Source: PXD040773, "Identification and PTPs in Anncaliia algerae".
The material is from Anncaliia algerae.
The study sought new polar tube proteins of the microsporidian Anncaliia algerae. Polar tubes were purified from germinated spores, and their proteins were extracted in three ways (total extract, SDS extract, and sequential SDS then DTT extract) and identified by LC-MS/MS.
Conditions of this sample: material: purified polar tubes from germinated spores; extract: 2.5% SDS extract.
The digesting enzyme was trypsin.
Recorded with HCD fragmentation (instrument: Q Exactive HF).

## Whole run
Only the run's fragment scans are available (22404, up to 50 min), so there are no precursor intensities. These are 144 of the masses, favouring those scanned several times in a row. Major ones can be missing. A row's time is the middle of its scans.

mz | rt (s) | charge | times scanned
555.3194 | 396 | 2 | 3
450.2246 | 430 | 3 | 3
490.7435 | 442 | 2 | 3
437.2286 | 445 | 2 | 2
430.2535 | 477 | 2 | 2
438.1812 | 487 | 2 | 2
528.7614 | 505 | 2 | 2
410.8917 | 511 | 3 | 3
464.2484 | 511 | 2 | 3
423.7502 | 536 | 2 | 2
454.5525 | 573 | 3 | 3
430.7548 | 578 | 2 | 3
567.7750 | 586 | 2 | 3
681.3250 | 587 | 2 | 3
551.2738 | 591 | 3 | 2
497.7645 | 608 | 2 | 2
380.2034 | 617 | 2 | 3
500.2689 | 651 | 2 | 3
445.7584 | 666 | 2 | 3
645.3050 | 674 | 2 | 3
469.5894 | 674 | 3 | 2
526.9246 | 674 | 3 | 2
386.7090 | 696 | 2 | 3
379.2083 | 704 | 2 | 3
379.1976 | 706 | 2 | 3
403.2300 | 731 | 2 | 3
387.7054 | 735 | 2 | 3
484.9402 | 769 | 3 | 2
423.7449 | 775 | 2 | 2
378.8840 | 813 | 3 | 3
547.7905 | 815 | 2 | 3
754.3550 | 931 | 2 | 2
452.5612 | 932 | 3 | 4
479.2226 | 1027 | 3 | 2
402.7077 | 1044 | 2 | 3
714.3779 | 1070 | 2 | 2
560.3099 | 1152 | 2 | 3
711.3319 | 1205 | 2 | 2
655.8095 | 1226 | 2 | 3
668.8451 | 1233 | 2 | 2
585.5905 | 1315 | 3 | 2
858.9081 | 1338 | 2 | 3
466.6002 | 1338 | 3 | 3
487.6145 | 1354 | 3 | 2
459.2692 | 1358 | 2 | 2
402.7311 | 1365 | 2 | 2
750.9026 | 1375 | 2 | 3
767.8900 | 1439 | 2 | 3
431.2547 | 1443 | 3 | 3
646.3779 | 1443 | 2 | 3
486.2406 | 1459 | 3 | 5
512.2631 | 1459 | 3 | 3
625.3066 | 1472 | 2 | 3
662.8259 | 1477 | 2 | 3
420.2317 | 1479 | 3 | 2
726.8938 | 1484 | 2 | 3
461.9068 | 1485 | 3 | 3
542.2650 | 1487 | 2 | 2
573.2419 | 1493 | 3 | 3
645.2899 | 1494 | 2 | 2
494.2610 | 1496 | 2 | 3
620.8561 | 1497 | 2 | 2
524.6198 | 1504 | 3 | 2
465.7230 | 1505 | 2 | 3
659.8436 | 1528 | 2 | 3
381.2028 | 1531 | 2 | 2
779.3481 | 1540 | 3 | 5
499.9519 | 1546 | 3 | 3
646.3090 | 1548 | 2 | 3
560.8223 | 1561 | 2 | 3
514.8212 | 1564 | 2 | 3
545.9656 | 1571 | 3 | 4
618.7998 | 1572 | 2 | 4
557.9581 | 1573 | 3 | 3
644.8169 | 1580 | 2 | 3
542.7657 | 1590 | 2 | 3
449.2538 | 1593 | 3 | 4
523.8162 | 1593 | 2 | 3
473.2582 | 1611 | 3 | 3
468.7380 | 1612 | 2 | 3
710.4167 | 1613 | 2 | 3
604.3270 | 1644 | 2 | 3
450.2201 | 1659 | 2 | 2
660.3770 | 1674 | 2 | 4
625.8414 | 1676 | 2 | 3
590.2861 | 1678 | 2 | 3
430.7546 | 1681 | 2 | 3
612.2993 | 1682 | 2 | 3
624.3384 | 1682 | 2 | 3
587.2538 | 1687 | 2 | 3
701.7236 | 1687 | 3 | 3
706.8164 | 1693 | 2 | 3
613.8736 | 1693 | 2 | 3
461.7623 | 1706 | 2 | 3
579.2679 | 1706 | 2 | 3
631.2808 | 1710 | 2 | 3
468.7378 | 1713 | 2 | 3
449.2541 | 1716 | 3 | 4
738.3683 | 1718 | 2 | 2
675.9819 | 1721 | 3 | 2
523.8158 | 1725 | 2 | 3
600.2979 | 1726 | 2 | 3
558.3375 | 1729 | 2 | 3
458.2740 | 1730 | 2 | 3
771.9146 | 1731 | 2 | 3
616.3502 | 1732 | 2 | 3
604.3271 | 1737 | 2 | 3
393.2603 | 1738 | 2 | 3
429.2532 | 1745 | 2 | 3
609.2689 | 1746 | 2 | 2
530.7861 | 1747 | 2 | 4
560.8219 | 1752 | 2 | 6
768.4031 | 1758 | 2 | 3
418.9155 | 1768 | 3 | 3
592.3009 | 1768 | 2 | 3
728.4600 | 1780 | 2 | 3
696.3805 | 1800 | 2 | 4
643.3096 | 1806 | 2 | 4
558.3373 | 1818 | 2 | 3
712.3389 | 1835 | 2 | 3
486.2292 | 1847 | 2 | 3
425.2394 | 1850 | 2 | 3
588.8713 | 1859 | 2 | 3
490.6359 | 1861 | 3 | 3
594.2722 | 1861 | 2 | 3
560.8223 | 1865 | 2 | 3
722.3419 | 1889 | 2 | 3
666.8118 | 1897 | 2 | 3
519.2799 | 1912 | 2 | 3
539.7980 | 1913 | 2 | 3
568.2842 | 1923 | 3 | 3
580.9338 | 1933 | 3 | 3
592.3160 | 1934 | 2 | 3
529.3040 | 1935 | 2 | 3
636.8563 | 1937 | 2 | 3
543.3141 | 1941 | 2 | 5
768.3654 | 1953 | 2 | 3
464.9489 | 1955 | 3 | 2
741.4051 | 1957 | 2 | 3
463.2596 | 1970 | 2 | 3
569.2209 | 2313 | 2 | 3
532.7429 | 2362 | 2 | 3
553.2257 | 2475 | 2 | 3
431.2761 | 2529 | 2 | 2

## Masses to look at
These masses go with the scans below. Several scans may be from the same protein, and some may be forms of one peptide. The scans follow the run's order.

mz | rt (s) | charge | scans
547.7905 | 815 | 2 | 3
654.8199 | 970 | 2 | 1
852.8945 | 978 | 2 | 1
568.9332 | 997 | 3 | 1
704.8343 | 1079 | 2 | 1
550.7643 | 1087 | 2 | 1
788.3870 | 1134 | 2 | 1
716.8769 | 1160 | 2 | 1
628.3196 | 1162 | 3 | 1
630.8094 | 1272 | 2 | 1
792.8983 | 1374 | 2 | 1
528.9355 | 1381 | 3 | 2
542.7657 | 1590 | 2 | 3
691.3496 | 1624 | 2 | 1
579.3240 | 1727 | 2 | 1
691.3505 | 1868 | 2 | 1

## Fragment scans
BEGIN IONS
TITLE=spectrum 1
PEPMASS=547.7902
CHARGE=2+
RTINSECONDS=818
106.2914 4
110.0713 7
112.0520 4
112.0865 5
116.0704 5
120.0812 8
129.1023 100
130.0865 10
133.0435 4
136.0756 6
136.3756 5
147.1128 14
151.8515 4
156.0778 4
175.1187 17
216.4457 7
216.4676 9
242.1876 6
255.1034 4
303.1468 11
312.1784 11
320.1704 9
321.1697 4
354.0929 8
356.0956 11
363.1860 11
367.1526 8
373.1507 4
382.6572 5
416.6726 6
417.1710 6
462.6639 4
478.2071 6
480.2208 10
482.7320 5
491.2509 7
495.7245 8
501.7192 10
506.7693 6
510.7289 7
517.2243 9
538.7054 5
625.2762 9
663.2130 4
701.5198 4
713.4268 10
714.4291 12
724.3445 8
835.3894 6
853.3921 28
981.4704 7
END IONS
What each peak is: 147.1128 [y1] | 363.1860 [y3] | 478.2071 [y4] | 625.2762 [y5] | 724.3445 [y6] | 853.3921 [y7] | 981.4704 [y8] | 491.2509 [y8++] | 242.1876 [b2] | 129.1023 [y1-H2O] | 130.0865 [y1-NH3] | 835.3894 [y7-H2O] | 482.7320 [y8-NH3++] | 120.0812 [Imm-F]
Call: IKEVFDSEK
Assignment confidence: confident, 98%
From: T-complex protein 1, epsilon subunit (H312_01045, A0A059F2H0)

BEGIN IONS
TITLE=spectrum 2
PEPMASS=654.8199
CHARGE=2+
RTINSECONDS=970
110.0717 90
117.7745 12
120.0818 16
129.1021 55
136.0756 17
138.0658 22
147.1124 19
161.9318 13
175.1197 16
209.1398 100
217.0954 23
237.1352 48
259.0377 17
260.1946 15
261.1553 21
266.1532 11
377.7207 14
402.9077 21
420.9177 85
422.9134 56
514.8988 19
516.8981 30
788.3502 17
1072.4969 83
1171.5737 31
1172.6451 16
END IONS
What each peak is: 175.1197 [y1] | 788.3502 [y6] | 1072.4969 [y9] | 1171.5737 [y10] | 237.1352 [b2] | 209.1398 [a2] | 110.0717 [Imm-H] | 136.0756 [Imm-Y]
Call: HVGNITEGYYR
Assignment confidence: fairly confident, 85%
From: Translation initiation factor IF2/IF5 domain-containing protein (H312_03160, A0A059EX06)

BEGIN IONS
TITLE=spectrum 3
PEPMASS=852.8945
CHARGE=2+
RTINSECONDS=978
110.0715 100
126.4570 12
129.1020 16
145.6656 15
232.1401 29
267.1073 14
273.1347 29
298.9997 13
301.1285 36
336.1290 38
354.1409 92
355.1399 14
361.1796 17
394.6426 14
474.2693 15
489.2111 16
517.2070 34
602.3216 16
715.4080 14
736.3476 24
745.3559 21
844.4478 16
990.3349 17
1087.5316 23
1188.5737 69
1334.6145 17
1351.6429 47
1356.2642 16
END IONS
What each peak is: 232.1401 [y2] | 361.1796 [y3] | 474.2693 [y4] | 602.3216 [y5] | 715.4080 [y6] | 844.4478 [y7] | 1087.5316 [y9] | 1188.5737 [y10] | 1351.6429 [y11] | 354.1409 [b3] | 517.2070 [b4] | 1334.6145 [y11-NH3] | 736.3476 [y12-NH3++] | 336.1290 [b3-H2O] | 267.1073 [int EH] | 273.1347 [int HY-CO] | 301.1285 [int HY] | 110.0715 [Imm-H]
Call: SEHYTNEEIQIEGR
Assignment confidence: confident, 99%
From: inorganic diphosphatase (H312_00354, A0A059F5S9)

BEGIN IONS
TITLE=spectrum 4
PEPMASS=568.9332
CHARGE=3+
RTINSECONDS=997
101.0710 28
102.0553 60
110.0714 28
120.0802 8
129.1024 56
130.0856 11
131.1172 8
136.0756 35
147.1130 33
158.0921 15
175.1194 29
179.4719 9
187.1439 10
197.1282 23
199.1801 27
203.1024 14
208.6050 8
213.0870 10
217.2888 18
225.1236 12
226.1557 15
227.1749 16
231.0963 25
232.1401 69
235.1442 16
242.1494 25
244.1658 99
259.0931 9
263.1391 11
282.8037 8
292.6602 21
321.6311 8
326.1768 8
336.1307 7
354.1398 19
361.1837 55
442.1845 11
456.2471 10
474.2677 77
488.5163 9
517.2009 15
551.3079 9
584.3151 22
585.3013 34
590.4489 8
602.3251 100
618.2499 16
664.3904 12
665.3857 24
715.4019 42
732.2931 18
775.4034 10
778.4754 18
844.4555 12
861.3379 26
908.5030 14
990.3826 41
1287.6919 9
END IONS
Same neutral mass as scan 3, in a different charge state and at about the same time. Shared peaks include that scan's b3, b4, y2, y3, y4, y5, y6 and y7.
What each peak is: 175.1194 [y1] | 232.1401 [y2] | 361.1837 [y3] | 474.2677 [y4] | 602.3251 [y5] | 715.4019 [y6] | 844.4555 [y7] | 354.1398 [b3] | 517.2009 [b4] | 618.2499 [b5] | 732.2931 [b6] | 861.3379 [b7] | 990.3826 [b8] | 158.0921 [y1-NH3] | 584.3151 [y5-H2O] | 585.3013 [y5-NH3] | 292.6602 [y5-H2O++] | 336.1307 [b3-H2O] | 231.0963 [int EE-CO] | 242.1494 [int IQ] | 259.0931 [int EE] | 101.0710 [Imm-Q] | 102.0553 [Imm-E] | 110.0714 [Imm-H] | 136.0756 [Imm-Y]
Call: SEHYTNEEIQIEGR
Assignment confidence: confident, 99%
From: inorganic diphosphatase (H312_00354, A0A059F5S9)

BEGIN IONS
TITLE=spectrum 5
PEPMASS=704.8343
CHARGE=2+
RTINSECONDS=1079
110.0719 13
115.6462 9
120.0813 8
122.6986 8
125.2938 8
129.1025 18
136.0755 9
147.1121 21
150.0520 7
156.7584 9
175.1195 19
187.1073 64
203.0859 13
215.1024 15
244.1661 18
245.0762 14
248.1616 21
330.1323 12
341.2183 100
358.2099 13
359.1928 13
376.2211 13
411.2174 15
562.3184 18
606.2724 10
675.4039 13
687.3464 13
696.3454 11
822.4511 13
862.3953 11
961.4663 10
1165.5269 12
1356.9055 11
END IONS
What each peak is: 147.1121 [y1] | 248.1616 [y2] | 376.2211 [y3] | 562.3184 [y5] | 675.4039 [y6] | 822.4511 [y7] | 215.1024 [b2] | 330.1323 [b3] | 129.1025 [y1-H2O] | 358.2099 [y3-H2O] | 359.1928 [y3-NH3] | 187.1073 [a2]
Call: DVDEQM[Oxidation]LSVQTK
Assignment confidence: confident, 99%
From: Tubulin beta chain (H312_01776, A0A059F0J8)

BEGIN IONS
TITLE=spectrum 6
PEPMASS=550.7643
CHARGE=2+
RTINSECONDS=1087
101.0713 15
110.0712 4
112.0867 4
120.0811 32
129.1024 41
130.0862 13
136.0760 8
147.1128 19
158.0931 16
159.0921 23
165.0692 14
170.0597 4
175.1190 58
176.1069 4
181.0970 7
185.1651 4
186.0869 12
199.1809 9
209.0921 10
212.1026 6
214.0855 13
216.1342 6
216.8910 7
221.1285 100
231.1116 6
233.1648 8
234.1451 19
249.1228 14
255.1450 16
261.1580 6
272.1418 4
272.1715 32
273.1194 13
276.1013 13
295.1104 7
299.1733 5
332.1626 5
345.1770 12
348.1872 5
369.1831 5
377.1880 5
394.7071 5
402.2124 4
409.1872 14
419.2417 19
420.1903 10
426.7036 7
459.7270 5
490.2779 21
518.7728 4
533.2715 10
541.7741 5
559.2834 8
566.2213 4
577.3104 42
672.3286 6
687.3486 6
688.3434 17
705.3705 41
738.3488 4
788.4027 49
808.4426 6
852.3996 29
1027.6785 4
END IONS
What each peak is: 175.1190 [y1] | 272.1715 [y2] | 419.2417 [y3] | 490.2779 [y4] | 577.3104 [y5] | 705.3705 [y6] | 852.3996 [y7] | 426.7036 [y7++] | 249.1228 [b2] | 158.0931 [y1-NH3] | 255.1450 [y2-NH3] | 402.2124 [y3-NH3] | 687.3486 [y6-H2O] | 688.3434 [y6-NH3] | 788.4027 [y7-CH4SO] | 394.7071 [y7-CH4SO++] | 231.1116 [b2-H2O] | 332.1626 [b3-CH4SO] | 221.1285 [a2] | 276.1013 [int M[Oxidation]Q] | 295.1104 [int FM[Oxidation]] | 101.0713 [Imm-Q] | 112.0867 [Imm-R-NH3] | 120.0811 [Imm-F]
Call: TFM[Oxidation]QSAFPR
Assignment confidence: confident, 99%
From: UTP--glucose-1-phosphate uridylyltransferase (H312_00480, A0A059F400)

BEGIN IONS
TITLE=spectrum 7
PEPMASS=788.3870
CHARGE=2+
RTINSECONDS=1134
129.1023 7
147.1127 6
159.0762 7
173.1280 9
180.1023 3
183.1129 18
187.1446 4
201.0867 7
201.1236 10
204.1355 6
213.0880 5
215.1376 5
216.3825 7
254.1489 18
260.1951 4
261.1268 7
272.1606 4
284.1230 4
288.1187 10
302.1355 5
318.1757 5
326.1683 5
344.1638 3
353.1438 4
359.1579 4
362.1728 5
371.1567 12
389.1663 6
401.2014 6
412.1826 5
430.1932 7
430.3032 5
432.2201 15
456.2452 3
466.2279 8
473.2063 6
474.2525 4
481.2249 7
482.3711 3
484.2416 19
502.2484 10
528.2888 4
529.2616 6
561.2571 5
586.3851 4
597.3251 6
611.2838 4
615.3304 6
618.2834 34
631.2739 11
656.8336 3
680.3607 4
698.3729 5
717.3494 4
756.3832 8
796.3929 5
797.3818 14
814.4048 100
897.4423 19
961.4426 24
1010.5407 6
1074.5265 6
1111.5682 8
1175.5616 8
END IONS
What each peak is: 147.1127 [y1] | 204.1355 [y2] | 318.1757 [y3] | 432.2201 [y4] | 561.2571 [y5] | 618.2834 [y6] | 717.3494 [y7] | 814.4048 [y8] | 961.4426 [y9] | 481.2249 [y9++] | 1074.5265 [y10] | 1175.5616 [y11] | 201.1236 [b2] | 272.1606 [b3] | 401.2014 [b4] | 502.2484 [b5] | 615.3304 [b6] | 129.1023 [y1-H2O] | 796.3929 [y8-H2O] | 797.3818 [y8-NH3] | 897.4423 [y9-CH4SO] | 529.2616 [y10-NH3++] | 1111.5682 [y11-CH4SO] | 183.1129 [b2-H2O] | 254.1489 [b3-H2O] | 484.2416 [b5-H2O] | 597.3251 [b6-H2O] | 698.3729 [b7-CH4SO] | 173.1280 [a2] | 474.2525 [a5] | 756.3832 [p-CH4SO++] | 159.0762 [int SA] | 187.1446 [int TL-CO] | 201.0867 [int AE] | 215.1376 [int TL] | 261.1268 [int LM[Oxidation]] | 284.1230 [int AET-H2O] | 288.1187 [int SAE] | 302.1355 [int AET] | 344.1638 [int M[Oxidation]PV] | 362.1728 [int TLM[Oxidation]] | 389.1663 [int SAET]
Call: ISAETLM[Oxidation]PVGENNGK
Assignment confidence: confident, 99%
From: UTP--glucose-1-phosphate uridylyltransferase (H312_00480, A0A059F400)

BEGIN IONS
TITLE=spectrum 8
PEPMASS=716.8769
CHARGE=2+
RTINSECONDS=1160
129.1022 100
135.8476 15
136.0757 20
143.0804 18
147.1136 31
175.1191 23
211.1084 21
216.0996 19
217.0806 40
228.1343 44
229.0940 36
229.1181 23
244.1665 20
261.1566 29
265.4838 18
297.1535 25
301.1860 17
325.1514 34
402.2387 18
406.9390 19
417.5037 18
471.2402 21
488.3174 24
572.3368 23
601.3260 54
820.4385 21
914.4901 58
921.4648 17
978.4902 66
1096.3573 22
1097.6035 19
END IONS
What each peak is: 147.1136 [y1] | 244.1665 [y2] | 301.1860 [y3] | 402.2387 [y4] | 572.3368 [y6] | 820.4385 [y8] | 921.4648 [y9] | 978.4902 [y10] | 228.1343 [b2] | 129.1022 [y1-H2O] | 914.4901 [y10-CH4SO] | 211.1084 [b2-NH3] | 325.1514 [b4-NH3] | 229.0940 [int NGG]
Call: LNGGLGTTM[Oxidation]GLTGPK
Assignment confidence: confident, 99%
From: UTP--glucose-1-phosphate uridylyltransferase (H312_00480, A0A059F400)

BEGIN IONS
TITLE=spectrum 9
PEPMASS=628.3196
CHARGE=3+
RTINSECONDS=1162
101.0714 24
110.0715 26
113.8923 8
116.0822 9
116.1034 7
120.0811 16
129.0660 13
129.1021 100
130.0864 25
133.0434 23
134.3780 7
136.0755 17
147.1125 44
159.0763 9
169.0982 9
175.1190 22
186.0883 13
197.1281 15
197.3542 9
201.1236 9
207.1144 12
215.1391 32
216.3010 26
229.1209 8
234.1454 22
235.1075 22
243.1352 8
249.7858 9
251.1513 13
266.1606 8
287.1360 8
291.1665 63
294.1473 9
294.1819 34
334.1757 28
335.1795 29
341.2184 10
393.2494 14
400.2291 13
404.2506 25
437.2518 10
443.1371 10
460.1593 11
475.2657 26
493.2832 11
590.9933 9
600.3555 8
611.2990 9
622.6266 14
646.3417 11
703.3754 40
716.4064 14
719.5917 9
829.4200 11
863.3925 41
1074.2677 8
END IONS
What each peak is: 147.1125 [y1] | 234.1454 [y2] | 291.1665 [y3] | 404.2506 [y4] | 646.3417 [y6] | 703.3754 [y7] | 863.3925 [y8] | 243.1352 [b2] | 493.2832 [b4] | 129.1021 [y1-H2O] | 130.0864 [y1-NH3] | 475.2657 [b4-H2O] | 716.4064 [b6-H2O] | 215.1391 [a2] | 287.1360 [int QTG] | 460.1593 [int QC[Carbamidomethyl]GN] | 101.0714 [Imm-Q] | 110.0715 [Imm-H] | 133.0434 [Imm-C(cam)]
Call: EIIHLQTGQC[Carbamidomethyl]GNQIGSK
Assignment confidence: confident, 99%
From: Tubulin beta chain (H312_01776, A0A059F0J8)

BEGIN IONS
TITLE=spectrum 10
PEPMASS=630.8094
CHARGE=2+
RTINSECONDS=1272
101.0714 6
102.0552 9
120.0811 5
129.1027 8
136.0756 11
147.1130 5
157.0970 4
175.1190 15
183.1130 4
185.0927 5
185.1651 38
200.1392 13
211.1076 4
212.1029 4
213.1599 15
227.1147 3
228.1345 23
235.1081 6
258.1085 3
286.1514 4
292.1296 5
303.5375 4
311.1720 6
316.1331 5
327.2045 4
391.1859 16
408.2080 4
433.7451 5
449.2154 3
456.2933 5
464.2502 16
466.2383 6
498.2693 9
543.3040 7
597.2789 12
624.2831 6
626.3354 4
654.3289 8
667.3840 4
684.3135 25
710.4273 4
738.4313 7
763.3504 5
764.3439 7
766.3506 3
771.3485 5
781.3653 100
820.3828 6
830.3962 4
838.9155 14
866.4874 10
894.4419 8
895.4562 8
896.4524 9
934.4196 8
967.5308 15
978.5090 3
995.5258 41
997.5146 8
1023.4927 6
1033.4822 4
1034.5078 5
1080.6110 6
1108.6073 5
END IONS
What each peak is: 147.1130 [y1] | 408.2080 [y4] | 624.2831 [y6] | 771.3485 [y7] | 934.4196 [y8] | 1033.4822 [y9] | 228.1345 [b2] | 327.2045 [b3] | 129.1027 [y1-H2O] | 391.1859 [y4-NH3] | 211.1076 [b2-NH3] | 200.1392 [a2] | 102.0552 [Imm-E] | 120.0811 [Imm-F] | 136.0756 [Imm-Y]
Call: INVYFSESSSK
Assignment confidence: confident, 99%
From: Tubulin beta chain (H312_01776, A0A059F0J8)

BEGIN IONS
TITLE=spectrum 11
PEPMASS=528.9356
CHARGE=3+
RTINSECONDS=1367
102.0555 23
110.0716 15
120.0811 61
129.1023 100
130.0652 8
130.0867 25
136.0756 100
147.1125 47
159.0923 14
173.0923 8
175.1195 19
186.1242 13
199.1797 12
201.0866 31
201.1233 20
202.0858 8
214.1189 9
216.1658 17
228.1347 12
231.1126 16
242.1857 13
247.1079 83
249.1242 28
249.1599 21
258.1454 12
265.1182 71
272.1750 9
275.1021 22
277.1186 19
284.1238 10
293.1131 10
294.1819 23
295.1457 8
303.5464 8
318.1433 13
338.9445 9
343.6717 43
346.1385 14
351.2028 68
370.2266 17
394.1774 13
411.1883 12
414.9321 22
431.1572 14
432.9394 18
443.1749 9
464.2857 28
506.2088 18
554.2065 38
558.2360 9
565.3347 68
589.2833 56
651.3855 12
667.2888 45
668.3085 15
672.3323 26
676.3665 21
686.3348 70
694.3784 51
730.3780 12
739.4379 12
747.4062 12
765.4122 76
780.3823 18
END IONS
What each peak is: 147.1125 [y1] | 589.2833 [y5] | 295.1457 [y5++] | 686.3348 [y6] | 343.6717 [y6++] | 242.1857 [b2] | 672.3323 [b5] | 129.1023 [y1-H2O] | 130.0867 [y1-NH3] | 258.1454 [y2-H2O] | 102.0555 [Imm-E] | 159.0923 [Imm-W]
Call: IKWEDINPPSEEK
Assignment confidence: fairly confident, 90%
From: UTP--glucose-1-phosphate uridylyltransferase (H312_00480, A0A059F400)

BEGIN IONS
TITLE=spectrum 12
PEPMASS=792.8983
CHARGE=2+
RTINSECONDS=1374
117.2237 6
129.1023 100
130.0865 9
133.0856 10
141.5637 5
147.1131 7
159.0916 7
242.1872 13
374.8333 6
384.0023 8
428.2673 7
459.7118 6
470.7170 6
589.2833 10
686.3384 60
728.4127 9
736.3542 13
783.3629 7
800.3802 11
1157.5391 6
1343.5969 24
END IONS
The same neutral mass as scan 11, at another charge and at about the same time. Recurring here: scan 11's b2, y1, y5 and y6.
What each peak is: 147.1131 [y1] | 589.2833 [y5] | 686.3384 [y6] | 800.3802 [y7] | 1157.5391 [y10] | 736.3542 [y12++] | 242.1872 [b2] | 428.2673 [b3] | 129.1023 [y1-H2O] | 130.0865 [y1-NH3] | 783.3629 [y7-NH3] | 159.0916 [Imm-W]
Call: IKWEDINPPSEEK
Assignment confidence: confident, 99%
From: UTP--glucose-1-phosphate uridylyltransferase (H312_00480, A0A059F400)

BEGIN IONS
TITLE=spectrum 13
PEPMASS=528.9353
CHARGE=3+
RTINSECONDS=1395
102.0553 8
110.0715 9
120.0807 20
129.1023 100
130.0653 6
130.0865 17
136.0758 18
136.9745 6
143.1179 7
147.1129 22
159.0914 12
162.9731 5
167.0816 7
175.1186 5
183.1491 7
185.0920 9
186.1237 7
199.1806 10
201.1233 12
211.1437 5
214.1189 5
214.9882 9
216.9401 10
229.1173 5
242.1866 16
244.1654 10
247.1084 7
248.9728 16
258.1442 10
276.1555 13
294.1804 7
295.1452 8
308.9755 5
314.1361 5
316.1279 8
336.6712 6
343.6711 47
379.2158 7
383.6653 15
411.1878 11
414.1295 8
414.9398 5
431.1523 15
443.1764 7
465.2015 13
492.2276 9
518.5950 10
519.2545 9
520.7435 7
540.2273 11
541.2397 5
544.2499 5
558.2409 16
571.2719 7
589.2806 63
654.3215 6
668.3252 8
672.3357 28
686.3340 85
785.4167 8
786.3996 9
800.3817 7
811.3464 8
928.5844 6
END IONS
Same precursor as scan 11 and at about the same time. The peaks in common include that scan's b2, b5, y1, y5, y5++, y6 and y6++.
What each peak is: 147.1129 [y1] | 276.1555 [y2] | 492.2276 [y4] | 589.2806 [y5] | 295.1452 [y5++] | 686.3340 [y6] | 343.6711 [y6++] | 800.3817 [y7] | 242.1866 [b2] | 672.3357 [b5] | 336.6712 [b5++] | 785.4167 [b6] | 129.1023 [y1-H2O] | 130.0865 [y1-NH3] | 258.1442 [y2-H2O] | 571.2719 [y5-H2O] | 668.3252 [y6-H2O] | 654.3215 [b5-H2O] | 167.0816 [int PS-H2O] | 185.0920 [int PS] | 201.1233 [int DI-CO] | 229.1173 [int DI] | 314.1361 [int PSE] | 316.1279 [int WE] | 411.1878 [int PPSE] | 443.1764 [int PSEE] | 540.2273 [int PPSEE] | 102.0553 [Imm-E] | 159.0914 [Imm-W]
Call: IKWEDINPPSEEK
Assignment confidence: confident, 99%
From: UTP--glucose-1-phosphate uridylyltransferase (H312_00480, A0A059F400)

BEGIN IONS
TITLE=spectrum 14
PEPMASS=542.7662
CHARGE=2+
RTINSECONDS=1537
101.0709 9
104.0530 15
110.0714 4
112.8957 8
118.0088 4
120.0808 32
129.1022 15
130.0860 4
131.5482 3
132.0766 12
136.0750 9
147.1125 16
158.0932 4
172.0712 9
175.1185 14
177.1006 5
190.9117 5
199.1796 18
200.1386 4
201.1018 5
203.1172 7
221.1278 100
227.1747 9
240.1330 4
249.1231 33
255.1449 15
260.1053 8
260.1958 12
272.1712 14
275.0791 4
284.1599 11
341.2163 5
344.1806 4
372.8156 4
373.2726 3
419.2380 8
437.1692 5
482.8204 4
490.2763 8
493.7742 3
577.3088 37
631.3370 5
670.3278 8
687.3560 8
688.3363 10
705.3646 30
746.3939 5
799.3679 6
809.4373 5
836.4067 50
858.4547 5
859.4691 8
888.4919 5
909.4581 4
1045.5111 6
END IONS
Against scan 6, this peptide measures about 16.00 Da lighter. The peaks in common include scan 6's b2, y1, y2, y3, y4, y5 and y6. Shifted by that mass: scan 6's y7 to 836.4067.
What each peak is: 175.1185 [y1] | 272.1712 [y2] | 419.2380 [y3] | 490.2763 [y4] | 577.3088 [y5] | 705.3646 [y6] | 836.4067 [y7] | 249.1231 [b2] | 158.0932 [y1-NH3] | 255.1449 [y2-NH3] | 687.3560 [y6-H2O] | 688.3363 [y6-NH3] | 344.1806 [y6-H2O++] | 221.1278 [a2] | 260.1053 [int MQ] | 101.0709 [Imm-Q] | 104.0530 [Imm-M] | 120.0808 [Imm-F]
Call: TFMQSAFPR
Assignment confidence: confident, 99%
From: UTP--glucose-1-phosphate uridylyltransferase (H312_00480, A0A059F400)

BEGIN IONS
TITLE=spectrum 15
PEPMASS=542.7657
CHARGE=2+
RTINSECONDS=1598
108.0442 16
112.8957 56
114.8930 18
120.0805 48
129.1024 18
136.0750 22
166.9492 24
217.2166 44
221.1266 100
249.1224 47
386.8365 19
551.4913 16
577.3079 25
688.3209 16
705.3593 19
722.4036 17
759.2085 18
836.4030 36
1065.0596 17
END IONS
Same precursor as scan 14. Recurring here: scan 14's b2, y5, y6 and y7.
What each peak is: 577.3079 [y5] | 705.3593 [y6] | 836.4030 [y7] | 249.1224 [b2] | 221.1266 [a2] | 120.0805 [Imm-F]
Call: TFMQSAFPR
Assignment confidence: fairly confident, 90%
From: UTP--glucose-1-phosphate uridylyltransferase (H312_00480, A0A059F400)

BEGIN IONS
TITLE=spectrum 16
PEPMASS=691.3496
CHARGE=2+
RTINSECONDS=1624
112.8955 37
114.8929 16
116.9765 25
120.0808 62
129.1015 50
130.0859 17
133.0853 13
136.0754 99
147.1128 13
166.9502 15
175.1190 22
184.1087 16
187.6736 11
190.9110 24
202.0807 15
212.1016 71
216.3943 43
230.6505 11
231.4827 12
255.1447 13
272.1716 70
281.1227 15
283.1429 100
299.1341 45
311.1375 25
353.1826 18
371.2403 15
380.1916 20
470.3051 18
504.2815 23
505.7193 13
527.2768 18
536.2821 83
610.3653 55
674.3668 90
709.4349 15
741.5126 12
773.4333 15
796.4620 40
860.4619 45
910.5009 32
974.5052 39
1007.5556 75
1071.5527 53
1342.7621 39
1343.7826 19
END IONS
What each peak is: 175.1190 [y1] | 272.1716 [y2] | 371.2403 [y3] | 470.3051 [y4] | 674.3668 [y6] | 773.4333 [y7] | 860.4619 [y8] | 974.5052 [y9] | 1071.5527 [y10] | 536.2821 [y10++] | 311.1375 [b2] | 255.1447 [y2-NH3] | 610.3653 [y6-CH4SO] | 709.4349 [y7-CH4SO] | 796.4620 [y8-CH4SO] | 910.5009 [y9-CH4SO] | 1007.5556 [y10-CH4SO] | 504.2815 [y10-CH4SO++] | 527.2768 [y10-H2O++] | 283.1429 [a2] | 380.1916 [a3] | 184.1087 [int PN-CO] | 202.0807 [int NS] | 212.1016 [int PN] | 281.1227 [int PNS-H2O] | 299.1341 [int PNS] | 120.0808 [Imm-F] | 136.0754 [Imm-Y]
Call: YFPNSVGM[Oxidation]VVPR
Assignment confidence: confident, 99%
From: UTP--glucose-1-phosphate uridylyltransferase (H312_00480, A0A059F400)

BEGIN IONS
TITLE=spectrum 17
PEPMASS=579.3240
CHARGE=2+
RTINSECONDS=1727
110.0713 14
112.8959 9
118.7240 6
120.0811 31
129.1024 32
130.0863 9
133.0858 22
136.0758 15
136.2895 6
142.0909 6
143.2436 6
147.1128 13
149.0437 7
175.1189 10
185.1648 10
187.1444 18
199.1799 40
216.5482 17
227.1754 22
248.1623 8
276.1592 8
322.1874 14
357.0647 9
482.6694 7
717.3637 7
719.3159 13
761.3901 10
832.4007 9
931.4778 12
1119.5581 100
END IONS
What each peak is: 147.1128 [y1] | 276.1592 [y2] | 719.3159 [y6] | 832.4007 [y7] | 931.4778 [y8] | 227.1754 [b2] | 129.1024 [y1-H2O] | 130.0863 [y1-NH3] | 199.1799 [a2]
Call: IIVIDVNDEK
Assignment confidence: fairly confident, 95%
From: inorganic diphosphatase (H312_00354, A0A059F5S9)

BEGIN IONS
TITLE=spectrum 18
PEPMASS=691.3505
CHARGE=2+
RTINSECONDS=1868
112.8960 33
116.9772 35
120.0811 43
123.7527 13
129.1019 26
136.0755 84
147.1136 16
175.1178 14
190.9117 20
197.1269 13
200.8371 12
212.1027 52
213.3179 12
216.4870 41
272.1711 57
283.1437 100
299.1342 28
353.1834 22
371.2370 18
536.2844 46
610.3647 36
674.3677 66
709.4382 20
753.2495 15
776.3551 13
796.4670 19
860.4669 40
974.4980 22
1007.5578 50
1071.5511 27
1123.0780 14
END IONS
The same precursor as scan 16, but 4 min later. Shared peaks include scan 16's y1, y2, y3, y6, y8, y9, y10 and y10++.
What each peak is: 175.1178 [y1] | 272.1711 [y2] | 371.2370 [y3] | 674.3677 [y6] | 860.4669 [y8] | 974.4980 [y9] | 1071.5511 [y10] | 536.2844 [y10++] | 610.3647 [y6-CH4SO] | 796.4670 [y8-CH4SO] | 1007.5578 [y10-CH4SO] | 283.1437 [a2] | 197.1269 [int VP] | 212.1027 [int PN] | 299.1342 [int PNS] | 120.0811 [Imm-F] | 136.0755 [Imm-Y]
Call: YFPNSVGM[Oxidation]VVPR
Assignment confidence: confident, 99%
From: UTP--glucose-1-phosphate uridylyltransferase (H312_00480, A0A059F400)

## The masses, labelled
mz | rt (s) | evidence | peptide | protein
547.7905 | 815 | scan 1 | IKEVFDSEK | T-complex protein 1, epsilon subunit (A0A059F2H0)
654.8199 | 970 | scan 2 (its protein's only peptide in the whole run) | HVGNITEGYYR | Translation initiation factor IF2/IF5 domain-containing protein (A0A059EX06) (rests on one peptide)
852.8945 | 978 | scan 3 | SEHYTNEEIQIEGR | inorganic diphosphatase (A0A059F5S9)
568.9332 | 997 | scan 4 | SEHYTNEEIQIEGR | inorganic diphosphatase (A0A059F5S9)
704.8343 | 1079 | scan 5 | DVDEQM[Oxidation]LSVQTK | Tubulin beta chain (A0A059F0J8)
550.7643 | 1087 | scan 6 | TFM[Oxidation]QSAFPR | UTP--glucose-1-phosphate uridylyltransferase (A0A059F400)
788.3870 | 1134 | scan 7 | ISAETLM[Oxidation]PVGENNGK | UTP--glucose-1-phosphate uridylyltransferase (A0A059F400)
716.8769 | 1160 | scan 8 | LNGGLGTTM[Oxidation]GLTGPK | UTP--glucose-1-phosphate uridylyltransferase (A0A059F400)
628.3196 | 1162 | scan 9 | EIIHLQTGQC[Carbamidomethyl]GNQIGSK | Tubulin beta chain (A0A059F0J8)
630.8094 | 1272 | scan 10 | INVYFSESSSK | Tubulin beta chain (A0A059F0J8)
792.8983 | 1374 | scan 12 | IKWEDINPPSEEK | UTP--glucose-1-phosphate uridylyltransferase (A0A059F400)
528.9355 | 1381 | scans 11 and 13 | IKWEDINPPSEEK | UTP--glucose-1-phosphate uridylyltransferase (A0A059F400)
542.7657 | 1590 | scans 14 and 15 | TFMQSAFPR | UTP--glucose-1-phosphate uridylyltransferase (A0A059F400)
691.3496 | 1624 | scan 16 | YFPNSVGM[Oxidation]VVPR | UTP--glucose-1-phosphate uridylyltransferase (A0A059F400)
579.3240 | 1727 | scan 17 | IIVIDVNDEK | inorganic diphosphatase (A0A059F5S9)
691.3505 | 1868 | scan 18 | YFPNSVGM[Oxidation]VVPR | UTP--glucose-1-phosphate uridylyltransferase (A0A059F400)

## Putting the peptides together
- Scans 3, 4 and 17: 2 peptides of inorganic diphosphatase (H312_00354, A0A059F5S9). These scans cover residues 152-161 and 246-259 of its 279 residues.
- Scans 5, 9 and 10: 3 peptides of Tubulin beta chain (H312_01776, A0A059F0J8). These scans cover residues 3-19, 47-57 and 325-336 of its 439 residues.
- Scans 6, 7, 8, 11, 12, 13, 14, 15, 16 and 18: 5 peptides of UTP--glucose-1-phosphate uridylyltransferase (H312_00480, A0A059F400). These scans cover residues 52-64, 91-105, 161-184 and 344-355 of its 475 residues.